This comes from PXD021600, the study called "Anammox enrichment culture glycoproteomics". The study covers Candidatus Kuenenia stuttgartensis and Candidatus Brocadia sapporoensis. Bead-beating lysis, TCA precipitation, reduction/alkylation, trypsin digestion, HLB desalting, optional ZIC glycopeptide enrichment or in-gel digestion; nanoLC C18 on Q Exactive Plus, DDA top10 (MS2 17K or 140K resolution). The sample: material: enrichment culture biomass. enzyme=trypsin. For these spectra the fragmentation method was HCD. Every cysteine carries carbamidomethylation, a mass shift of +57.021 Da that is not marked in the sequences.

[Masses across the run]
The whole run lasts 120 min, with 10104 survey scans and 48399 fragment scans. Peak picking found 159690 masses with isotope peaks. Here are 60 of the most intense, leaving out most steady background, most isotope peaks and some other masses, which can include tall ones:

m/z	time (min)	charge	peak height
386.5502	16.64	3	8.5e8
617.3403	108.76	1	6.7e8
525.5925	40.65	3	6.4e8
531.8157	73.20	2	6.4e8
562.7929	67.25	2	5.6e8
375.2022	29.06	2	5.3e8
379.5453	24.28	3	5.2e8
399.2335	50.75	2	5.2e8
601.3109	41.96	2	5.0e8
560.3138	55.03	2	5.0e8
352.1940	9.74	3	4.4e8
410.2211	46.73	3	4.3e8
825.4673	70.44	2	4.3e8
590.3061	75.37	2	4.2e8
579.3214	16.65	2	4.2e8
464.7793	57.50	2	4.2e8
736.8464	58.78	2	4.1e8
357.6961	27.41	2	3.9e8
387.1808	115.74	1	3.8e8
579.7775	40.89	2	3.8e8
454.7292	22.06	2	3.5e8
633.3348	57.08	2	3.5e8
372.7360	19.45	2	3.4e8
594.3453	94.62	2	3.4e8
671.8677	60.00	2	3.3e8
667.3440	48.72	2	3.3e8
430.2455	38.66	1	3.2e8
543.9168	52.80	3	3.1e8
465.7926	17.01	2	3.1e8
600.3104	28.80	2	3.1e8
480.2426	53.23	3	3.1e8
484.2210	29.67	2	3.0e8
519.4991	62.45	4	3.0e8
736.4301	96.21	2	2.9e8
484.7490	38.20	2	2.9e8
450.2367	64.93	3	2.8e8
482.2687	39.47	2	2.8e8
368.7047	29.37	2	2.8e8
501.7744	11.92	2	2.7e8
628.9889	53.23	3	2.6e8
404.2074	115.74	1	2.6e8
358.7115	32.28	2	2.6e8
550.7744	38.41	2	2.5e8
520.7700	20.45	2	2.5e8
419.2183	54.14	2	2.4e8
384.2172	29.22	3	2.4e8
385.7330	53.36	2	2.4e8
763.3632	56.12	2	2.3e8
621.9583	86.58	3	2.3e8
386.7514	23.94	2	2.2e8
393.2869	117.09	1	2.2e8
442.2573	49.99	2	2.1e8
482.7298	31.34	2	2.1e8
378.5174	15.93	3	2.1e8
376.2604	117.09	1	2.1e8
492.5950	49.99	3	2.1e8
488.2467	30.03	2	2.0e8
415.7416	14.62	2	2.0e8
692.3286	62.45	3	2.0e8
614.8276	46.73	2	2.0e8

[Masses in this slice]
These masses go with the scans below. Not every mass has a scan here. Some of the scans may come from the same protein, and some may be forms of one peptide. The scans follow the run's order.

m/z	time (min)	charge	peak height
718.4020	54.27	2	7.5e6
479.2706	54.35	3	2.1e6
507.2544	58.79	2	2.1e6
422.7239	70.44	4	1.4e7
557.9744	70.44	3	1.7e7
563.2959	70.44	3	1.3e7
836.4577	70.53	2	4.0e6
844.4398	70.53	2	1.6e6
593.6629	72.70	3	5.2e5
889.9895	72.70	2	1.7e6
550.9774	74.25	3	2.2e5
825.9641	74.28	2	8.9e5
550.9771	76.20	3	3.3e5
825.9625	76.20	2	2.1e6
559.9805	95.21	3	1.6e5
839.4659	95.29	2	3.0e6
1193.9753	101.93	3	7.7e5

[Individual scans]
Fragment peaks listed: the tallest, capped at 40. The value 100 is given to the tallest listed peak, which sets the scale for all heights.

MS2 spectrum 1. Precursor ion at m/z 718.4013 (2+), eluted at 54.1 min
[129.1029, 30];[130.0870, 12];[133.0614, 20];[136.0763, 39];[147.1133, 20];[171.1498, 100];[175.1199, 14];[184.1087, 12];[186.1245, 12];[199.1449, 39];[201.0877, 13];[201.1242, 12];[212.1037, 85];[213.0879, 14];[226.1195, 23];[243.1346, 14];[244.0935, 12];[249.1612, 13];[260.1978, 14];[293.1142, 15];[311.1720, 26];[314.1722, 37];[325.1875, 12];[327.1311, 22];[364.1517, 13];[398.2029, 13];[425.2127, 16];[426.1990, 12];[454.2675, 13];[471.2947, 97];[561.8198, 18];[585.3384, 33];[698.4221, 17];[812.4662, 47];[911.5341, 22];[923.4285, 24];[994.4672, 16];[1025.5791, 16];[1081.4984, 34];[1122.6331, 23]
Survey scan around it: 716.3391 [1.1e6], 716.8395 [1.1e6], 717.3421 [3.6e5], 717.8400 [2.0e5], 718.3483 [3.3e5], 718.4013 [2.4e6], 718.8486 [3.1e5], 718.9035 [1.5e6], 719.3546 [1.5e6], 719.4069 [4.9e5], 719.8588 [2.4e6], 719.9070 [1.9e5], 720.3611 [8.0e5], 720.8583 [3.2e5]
Ions assigned:
| m/z | ion |
|---|---|
| 171.1498 | a2 |
| 471.2947 | y4 |
| 212.1037 | PN internal |
| 812.4662 | y7 |
| 199.1449 | b2 |
| 314.1722 | b3 |
| 585.3384 | y5 |
| 129.1029 | y1-H2O |
| 311.1720 | PNV internal |
| 1122.6331 | y10 |
| 911.5341 | y8 |
| 327.1311 | DPN internal |
| 147.1133 | y1 |
| 561.8198 | y10++ |
| 698.4221 | y6 |
| 425.2127 | PNVN internal |
| 1025.5791 | y9 |
| 260.1978 | y2 |
| 213.0879 | DP internal |
| 454.2675 | y4-NH3 |
| 130.0870 | y1-NH3 |
| 325.1875 | LNP internal |
| 426.1990 | VDPN internal |
| 184.1087 | PN-CO internal |
Rank 1: VVDPNVNLNPNLK (99%)

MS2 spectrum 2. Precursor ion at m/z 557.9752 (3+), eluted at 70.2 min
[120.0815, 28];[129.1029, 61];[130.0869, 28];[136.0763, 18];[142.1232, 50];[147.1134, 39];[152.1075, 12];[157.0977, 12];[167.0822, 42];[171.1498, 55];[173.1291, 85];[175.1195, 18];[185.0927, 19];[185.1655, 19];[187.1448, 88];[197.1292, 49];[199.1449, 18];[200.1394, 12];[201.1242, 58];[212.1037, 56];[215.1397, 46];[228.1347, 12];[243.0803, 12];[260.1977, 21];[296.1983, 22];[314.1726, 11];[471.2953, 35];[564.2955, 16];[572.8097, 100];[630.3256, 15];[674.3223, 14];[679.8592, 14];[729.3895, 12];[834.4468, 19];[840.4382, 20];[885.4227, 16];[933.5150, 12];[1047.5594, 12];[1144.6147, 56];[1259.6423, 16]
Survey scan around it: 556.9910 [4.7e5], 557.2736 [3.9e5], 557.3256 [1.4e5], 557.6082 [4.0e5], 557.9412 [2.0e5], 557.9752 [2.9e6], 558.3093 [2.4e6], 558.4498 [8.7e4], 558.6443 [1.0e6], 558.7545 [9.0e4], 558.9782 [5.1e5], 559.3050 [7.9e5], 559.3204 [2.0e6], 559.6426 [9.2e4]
Ions assigned: -
Rank 1: no peptide assigned

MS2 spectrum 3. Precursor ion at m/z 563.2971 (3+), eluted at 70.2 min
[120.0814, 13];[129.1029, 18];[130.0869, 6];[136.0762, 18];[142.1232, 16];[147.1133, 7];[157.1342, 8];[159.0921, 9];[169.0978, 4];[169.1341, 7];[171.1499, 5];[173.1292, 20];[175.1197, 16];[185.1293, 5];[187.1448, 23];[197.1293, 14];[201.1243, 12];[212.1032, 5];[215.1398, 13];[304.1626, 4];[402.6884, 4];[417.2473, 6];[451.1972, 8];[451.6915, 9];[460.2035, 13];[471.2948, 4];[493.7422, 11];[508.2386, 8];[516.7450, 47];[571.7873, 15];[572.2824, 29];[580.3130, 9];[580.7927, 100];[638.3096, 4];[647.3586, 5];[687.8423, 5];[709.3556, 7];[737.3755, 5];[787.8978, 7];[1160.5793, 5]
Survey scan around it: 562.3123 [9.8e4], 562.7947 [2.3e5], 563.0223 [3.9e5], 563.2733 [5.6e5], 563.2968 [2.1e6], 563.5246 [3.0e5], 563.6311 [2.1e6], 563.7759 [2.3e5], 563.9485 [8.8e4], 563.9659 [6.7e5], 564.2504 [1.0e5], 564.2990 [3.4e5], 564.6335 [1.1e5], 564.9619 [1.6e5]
Ions assigned: -
Rank 1: not identified

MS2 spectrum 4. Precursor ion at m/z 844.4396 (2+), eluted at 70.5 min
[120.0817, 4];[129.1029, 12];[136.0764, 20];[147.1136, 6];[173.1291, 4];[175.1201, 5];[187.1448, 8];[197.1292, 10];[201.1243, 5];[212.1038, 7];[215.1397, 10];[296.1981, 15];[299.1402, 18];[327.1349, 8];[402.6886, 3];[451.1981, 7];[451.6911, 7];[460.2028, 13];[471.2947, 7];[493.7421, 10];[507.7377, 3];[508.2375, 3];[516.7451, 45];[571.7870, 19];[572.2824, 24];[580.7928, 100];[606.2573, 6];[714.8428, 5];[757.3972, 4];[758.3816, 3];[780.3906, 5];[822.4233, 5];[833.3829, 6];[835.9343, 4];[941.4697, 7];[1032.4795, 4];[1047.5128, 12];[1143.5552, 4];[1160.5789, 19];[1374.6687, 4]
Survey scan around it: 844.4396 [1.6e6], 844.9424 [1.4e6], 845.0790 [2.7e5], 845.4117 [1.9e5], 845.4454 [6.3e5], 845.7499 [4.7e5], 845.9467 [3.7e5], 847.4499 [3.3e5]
Ions assigned: -
Rank 1: no peptide assigned

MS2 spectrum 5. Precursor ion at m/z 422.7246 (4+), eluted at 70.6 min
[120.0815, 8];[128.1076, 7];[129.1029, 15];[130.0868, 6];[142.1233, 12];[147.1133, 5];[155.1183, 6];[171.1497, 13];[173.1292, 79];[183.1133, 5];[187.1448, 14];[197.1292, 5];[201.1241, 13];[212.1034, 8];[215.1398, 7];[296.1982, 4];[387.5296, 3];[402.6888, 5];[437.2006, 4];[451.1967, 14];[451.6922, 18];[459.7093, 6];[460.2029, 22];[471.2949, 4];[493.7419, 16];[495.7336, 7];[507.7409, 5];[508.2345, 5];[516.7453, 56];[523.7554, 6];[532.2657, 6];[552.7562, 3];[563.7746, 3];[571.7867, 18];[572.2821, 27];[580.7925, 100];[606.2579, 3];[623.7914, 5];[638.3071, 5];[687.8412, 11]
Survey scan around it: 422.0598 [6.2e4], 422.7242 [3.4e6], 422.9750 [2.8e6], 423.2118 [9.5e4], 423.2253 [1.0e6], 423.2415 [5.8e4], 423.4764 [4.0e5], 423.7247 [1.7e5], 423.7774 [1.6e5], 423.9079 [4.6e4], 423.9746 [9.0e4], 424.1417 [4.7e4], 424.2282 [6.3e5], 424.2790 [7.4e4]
Ions assigned: -
Rank 1: no peptide assigned

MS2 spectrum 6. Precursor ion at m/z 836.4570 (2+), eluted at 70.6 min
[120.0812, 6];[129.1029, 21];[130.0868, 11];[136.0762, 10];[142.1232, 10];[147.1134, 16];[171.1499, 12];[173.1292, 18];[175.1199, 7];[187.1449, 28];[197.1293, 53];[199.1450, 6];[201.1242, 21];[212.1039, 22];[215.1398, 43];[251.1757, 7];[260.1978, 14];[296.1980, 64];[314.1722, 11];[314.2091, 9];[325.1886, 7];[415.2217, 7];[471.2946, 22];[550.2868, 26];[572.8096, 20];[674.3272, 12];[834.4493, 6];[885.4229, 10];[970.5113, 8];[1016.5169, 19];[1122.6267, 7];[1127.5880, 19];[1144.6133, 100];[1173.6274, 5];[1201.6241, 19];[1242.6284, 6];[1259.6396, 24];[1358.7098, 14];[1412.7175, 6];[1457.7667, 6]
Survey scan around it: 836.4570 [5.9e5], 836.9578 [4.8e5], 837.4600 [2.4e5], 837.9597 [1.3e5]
Against scan 1, this peptide measures about 236.11 Da heavier. Recurring here: that scan's y1, y2, y4 and y10. Moved by the same mass: scan 1's b3 to 550.2868 (b5 here).
Ions assigned:
| m/z | ion |
|---|---|
| 296.1980 | b3-H2O |
| 197.1293 | b2-H2O |
| 215.1398 | b2 |
| 187.1449 | a2 |
| 550.2868 | b5 |
| 1259.6396 | y11 |
| 471.2946 | y4 |
| 212.1039 | PN internal |
| 129.1029 | y1-H2O |
| 201.1242 | TV internal |
| 1201.6241 | b11 |
| 173.1292 | TV-CO internal |
| 147.1134 | y1 |
| 260.1978 | y2 |
| 1358.7098 | y12 |
| 171.1499 | VV-CO internal |
| 130.0868 | y1-NH3 |
| 314.2091 | b3 |
| 1122.6267 | y10 |
| 325.1886 | LNP internal |
| 199.1450 | VV internal |
| 1457.7667 | y13 |
| 1412.7175 | b13 |
| 1173.6274 | a11 |
Rank 1: ITVVDPNVNLNPNLK and a sodium ion in place of a proton (+21.982 Da), position not fixed by the fragments (90%)

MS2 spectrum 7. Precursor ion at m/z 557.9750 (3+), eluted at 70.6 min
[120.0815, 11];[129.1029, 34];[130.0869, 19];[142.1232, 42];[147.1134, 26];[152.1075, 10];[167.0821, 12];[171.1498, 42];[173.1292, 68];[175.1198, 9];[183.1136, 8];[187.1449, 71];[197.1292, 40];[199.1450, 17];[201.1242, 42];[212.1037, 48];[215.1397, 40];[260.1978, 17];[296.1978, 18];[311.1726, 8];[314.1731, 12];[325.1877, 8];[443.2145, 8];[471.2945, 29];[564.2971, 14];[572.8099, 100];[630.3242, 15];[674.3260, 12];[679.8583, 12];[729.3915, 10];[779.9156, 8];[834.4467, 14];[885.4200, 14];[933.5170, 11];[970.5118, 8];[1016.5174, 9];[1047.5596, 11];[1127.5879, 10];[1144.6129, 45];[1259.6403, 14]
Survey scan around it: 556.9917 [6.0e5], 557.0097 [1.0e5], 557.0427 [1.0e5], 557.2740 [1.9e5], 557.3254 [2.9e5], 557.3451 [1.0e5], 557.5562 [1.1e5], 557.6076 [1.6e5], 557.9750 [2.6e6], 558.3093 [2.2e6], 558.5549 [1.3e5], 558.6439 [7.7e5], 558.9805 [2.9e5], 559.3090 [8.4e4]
Same neutral mass and time as scan 6, whose b2, y2, y4 and y11 are here too. So it is probably the same peptide, though this scan can't settle it alone.
Ions assigned: -
Rank 1: unknown

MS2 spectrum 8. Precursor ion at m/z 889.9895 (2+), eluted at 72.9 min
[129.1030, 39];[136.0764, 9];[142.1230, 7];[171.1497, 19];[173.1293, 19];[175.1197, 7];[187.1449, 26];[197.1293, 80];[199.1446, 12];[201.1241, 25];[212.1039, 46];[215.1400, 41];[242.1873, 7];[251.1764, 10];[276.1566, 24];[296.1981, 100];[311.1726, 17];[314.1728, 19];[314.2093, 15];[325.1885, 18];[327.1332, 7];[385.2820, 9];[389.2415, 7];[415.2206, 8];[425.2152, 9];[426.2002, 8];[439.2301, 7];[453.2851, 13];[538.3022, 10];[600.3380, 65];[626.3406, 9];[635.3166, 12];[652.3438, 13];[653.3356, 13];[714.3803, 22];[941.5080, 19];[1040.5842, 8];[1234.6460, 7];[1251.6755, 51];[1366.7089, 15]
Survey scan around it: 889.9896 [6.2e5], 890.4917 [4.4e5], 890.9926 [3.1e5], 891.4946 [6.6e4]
Compared with scan 6, this peptide measures about 107.07 Da heavier. The peaks in common include that scan's b2 and b3. Moved by the same mass: scan 6's y11 to 1366.7089 (y12 here).
Ions assigned:
| m/z | ion |
|---|---|
| 296.1981 | b3-H2O |
| 197.1293 | b2-H2O |
| 600.3380 | y5 |
| 1251.6755 | y11 |
| 212.1039 | PN internal |
| 215.1400 | b2 |
| 187.1449 | a2 |
| 201.1241 | TV internal |
| 276.1566 | y2 |
| 714.3803 | y6 |
| 171.1497 | VV-CO internal |
| 173.1293 | TV-CO internal |
| 314.1728 | VVD internal |
| 941.5080 | y8 |
| 325.1885 | LNP internal |
| 311.1726 | PNV internal |
| 314.2093 | b3 |
| 1366.7089 | y12 |
| 652.3438 | PNVNLN internal |
| 453.2851 | PNLK internal |
| 199.1446 | VV internal |
| 538.3022 | PNVNL internal |
| 425.2152 | PNVN internal |
| 626.3406 | y11++ |
| 426.2002 | VDPN internal |
| 415.2206 | TVVD internal |
| 1040.5842 | y9 |
| 327.1332 | DPN internal |
| 1234.6460 | y11-NH3 |
| 439.2301 | NLNP internal |
| 389.2415 | y3 |
| 242.1873 | LK internal |
Rank 1: ITVVDPNVNLNPNLKE (99%)

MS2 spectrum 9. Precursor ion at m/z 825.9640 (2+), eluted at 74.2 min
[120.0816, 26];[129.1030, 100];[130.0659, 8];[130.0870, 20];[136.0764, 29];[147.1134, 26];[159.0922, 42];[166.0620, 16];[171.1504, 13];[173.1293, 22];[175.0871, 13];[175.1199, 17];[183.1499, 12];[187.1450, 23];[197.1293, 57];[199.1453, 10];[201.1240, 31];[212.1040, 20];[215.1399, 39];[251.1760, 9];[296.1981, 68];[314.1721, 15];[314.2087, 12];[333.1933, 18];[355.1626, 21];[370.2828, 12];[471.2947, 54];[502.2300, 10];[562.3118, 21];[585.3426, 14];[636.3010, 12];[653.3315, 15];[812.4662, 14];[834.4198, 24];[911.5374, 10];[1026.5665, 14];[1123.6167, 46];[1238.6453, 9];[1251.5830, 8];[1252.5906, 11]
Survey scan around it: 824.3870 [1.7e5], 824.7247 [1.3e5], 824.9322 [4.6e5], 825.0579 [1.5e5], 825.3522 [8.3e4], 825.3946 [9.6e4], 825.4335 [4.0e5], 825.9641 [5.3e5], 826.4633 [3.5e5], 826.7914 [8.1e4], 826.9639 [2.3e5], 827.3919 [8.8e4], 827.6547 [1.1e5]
Against scan 6, this peptide measures about 20.99 Da lighter. The peaks in common include scan 6's b2, b3, y1 and y4. Moved by the same mass: scan 6's y11 to 1238.6453.
Ions assigned:
| m/z | ion |
|---|---|
| 129.1030 | y1-H2O |
| 296.1981 | b3-H2O |
| 197.1293 | b2-H2O |
| 471.2947 | y4 |
| 1123.6167 | y10 |
| 215.1399 | b2 |
| 201.1240 | TV internal |
| 147.1134 | y1 |
| 187.1450 | a2 |
| 173.1293 | TV-CO internal |
| 562.3118 | y10++ |
| 130.0870 | y1-NH3 |
| 212.1040 | NP internal |
| 314.1721 | VVD internal |
| 653.3315 | PN(deam)VNLN internal |
| 812.4662 | y7 |
| 1026.5665 | y9 |
| 585.3426 | y5 |
| 171.1504 | VV-CO internal |
| 314.2087 | b3 |
| 199.1453 | VV internal |
| 911.5374 | y8 |
| 1238.6453 | y11 |
Rank 1: ITVVDPN(deam)VNLNPNLK (99%)

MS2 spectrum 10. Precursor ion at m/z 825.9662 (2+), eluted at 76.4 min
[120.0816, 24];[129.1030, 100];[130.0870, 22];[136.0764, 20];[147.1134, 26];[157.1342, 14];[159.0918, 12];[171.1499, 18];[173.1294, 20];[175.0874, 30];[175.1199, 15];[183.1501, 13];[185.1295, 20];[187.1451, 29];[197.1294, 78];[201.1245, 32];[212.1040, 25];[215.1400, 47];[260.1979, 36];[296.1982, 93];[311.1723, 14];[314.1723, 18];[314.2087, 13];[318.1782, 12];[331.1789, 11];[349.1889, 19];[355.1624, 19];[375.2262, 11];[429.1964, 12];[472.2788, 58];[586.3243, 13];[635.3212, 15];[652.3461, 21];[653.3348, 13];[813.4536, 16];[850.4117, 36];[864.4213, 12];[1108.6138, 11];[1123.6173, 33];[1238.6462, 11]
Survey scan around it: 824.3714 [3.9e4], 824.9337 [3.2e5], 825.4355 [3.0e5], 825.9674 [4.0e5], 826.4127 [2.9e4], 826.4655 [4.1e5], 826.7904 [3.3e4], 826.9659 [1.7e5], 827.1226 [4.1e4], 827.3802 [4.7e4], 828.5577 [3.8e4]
The same precursor as scan 9, but 2 min later. A modification may sit on another residue here, which would move the fragments between the two sites. Recurring here: that scan's b2, b3, y1, y10 and y11.
Ions assigned:
| m/z | ion |
|---|---|
| 129.1030 | y1-H2O |
| 296.1982 | b3-H2O |
| 197.1294 | b2-H2O |
| 472.2788 | y4 |
| 215.1400 | b2 |
| 260.1979 | y2 |
| 1123.6173 | y10 |
| 201.1245 | TV internal |
| 187.1451 | a2 |
| 147.1134 | y1 |
| 212.1040 | PN internal |
| 130.0870 | y1-NH3 |
| 652.3461 | PNVNLN internal |
| 173.1294 | TV-CO internal |
| 314.1723 | VVD internal |
| 813.4536 | y7 |
| 311.1723 | PNV internal |
| 314.2087 | b3 |
| 586.3243 | y5 |
| 1238.6462 | y11 |
| 375.2262 | y3 |
Rank 1: ITVVDPNVNLNPN(deam)LK (90%)

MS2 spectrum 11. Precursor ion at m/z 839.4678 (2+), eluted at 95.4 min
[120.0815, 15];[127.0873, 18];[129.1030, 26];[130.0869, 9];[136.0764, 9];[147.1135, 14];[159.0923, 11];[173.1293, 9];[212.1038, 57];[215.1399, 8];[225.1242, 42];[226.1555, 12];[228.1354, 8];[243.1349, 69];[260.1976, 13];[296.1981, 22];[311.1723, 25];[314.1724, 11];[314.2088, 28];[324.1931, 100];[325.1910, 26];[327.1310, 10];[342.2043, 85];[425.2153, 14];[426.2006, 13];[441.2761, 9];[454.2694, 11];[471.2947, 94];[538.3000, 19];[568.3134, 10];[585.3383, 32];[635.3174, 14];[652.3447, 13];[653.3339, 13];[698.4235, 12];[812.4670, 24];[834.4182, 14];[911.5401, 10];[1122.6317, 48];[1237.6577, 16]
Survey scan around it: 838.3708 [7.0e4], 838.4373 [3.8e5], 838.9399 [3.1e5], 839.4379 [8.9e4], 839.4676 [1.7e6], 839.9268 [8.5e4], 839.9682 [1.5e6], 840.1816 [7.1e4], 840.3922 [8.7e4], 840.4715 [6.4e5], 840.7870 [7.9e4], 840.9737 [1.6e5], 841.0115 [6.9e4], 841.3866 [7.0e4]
Compared with scan 6, the neutral mass is about 6.02 Da heavier. The peaks in common include that scan's y1, y2, y4 and y10.
Ions assigned:
| m/z | ion |
|---|---|
| 324.1931 | b3-H2O |
| 471.2947 | y4 |
| 342.2043 | b3 |
| 243.1349 | b2 |
| 212.1038 | PN internal |
| 1122.6317 | y10 |
| 225.1242 | b2-H2O |
| 585.3383 | y5 |
| 314.2088 | a3 |
| 129.1030 | y1-H2O |
| 325.1910 | LNP internal |
| 311.1723 | PNV internal |
| 812.4670 | y7 |
| 538.3000 | PNVNL internal |
| 1237.6577 | y11 |
| 147.1135 | y1 |
| 425.2153 | PNVN internal |
| 260.1976 | y2 |
| 426.2006 | VDPN internal |
| 652.3447 | PNVNLN internal |
| 698.4235 | y6 |
| 314.1724 | VVD internal |
| 454.2694 | y4-NH3 |
| 911.5401 | y8 |
| 568.3134 | y5-NH3 |
| 327.1310 | DPN internal |
| 441.2761 | b4 |
| 130.0869 | y1-NH3 |
| 228.1354 | NL internal |
| 215.1399 | a2 |
Rank 1: (fo)-ITVVDPNVNLNPNLK (85%) / another sequence or form (15%)

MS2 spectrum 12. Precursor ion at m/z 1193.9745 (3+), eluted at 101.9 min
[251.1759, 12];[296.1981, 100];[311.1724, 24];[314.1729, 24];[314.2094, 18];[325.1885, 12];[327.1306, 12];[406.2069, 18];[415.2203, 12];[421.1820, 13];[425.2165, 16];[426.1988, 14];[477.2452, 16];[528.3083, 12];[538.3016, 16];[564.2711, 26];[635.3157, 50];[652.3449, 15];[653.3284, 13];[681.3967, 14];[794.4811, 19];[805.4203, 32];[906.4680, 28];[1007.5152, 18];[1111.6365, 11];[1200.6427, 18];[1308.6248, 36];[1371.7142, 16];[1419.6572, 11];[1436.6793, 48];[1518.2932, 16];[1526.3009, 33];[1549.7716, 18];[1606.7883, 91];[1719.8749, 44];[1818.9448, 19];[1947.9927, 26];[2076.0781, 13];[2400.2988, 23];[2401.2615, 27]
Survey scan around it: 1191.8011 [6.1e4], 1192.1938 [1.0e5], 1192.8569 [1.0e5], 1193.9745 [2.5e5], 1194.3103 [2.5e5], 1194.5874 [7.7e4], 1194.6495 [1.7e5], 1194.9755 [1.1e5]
Ions assigned:
| m/z | ion |
|---|---|
| 296.1981 | b3-H2O |
| 635.3157 | y7 |
| 1308.6248 | y14-H2O |
| 805.4203 | y9 |
| 906.4680 | y10 |
| 2401.2615 | y24 |
| 564.2711 | y6 |
| 311.1724 | PNV internal |
| 314.1729 | VVD internal |
| 314.2094 | b3 |
| 406.2069 | y4 |
| 1007.5152 | y11 |
| 1371.7142 | y27++ |
| 477.2452 | y5 |
| 1518.2932 | y30-NH3++ |
| 425.2165 | PNVN internal |
| 538.3016 | PNVNL internal |
| 652.3449 | PNVNLN internal |
| 426.1988 | VDPN internal |
| 681.3967 | PNLKEV internal |
| 528.3083 | b5 |
| 327.1306 | DPN internal |
| 415.2203 | TVVD internal |
| 325.1885 | LNP internal |
| 1419.6572 | y15-H2O |
Rank 1: ITVVDPNVNLNPNLKEVIGLQ(-nh3)DGFTTGLASAGSSR (30%) / ITVVDPNVNLNPN(-nh3)LKEVIGLQDGFTTGLASAGSSR (5%) / another sequence or form (65%)
Same sequence; the site is what is uncertain.

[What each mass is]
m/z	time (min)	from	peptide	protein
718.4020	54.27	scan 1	VVDPNVNLNPNLK	S-layer protein (A0A6G7GLF5)
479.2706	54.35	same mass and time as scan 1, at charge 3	VVDPNVNLNPNLK	S-layer protein (A0A6G7GLF5)
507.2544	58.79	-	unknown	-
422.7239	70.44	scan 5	unknown	-
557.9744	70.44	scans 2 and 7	unknown	-
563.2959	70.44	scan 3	unknown	-
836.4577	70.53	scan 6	ITVVDPNVNLNPNLK, carrying a sodium ion in place of a proton (+21.982 Da) at an undetermined site	S-layer protein (A0A6G7GLF5)
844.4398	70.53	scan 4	unknown	-
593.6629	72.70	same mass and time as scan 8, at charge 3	ITVVDPNVNLNPNLKE	S-layer protein (A0A6G7GLF5)
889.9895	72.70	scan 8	ITVVDPNVNLNPNLKE	S-layer protein (A0A6G7GLF5)
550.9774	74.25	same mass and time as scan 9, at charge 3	ITVVDPN(deam)VNLNPNLK	S-layer protein (A0A6G7GLF5)
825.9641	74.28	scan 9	ITVVDPN(deam)VNLNPNLK	S-layer protein (A0A6G7GLF5)
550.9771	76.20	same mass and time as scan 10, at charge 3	ITVVDPNVNLNPN(deam)LK	S-layer protein (A0A6G7GLF5)
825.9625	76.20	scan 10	ITVVDPNVNLNPN(deam)LK	S-layer protein (A0A6G7GLF5)
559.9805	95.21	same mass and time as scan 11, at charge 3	(fo)-ITVVDPNVNLNPNLK	S-layer protein (A0A6G7GLF5)
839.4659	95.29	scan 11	(fo)-ITVVDPNVNLNPNLK	S-layer protein (A0A6G7GLF5)
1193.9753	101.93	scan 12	ITVVDPNVNLNPNLKEVIGLQ(-nh3)DGFTTGLASAGSSR (only a guess)	S-layer protein (A0A6G7GLF5), if the peptide is right

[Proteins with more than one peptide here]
- Scans 1, 6, 8, 9, 10 and 11: 3 peptides of S-layer protein (KsCSTR_09970, A0A6G7GLF5, Kuenenia stuttgartiensis). These scans cover residues 219-234 of its 1563 residues. Scan 12 may belong here too.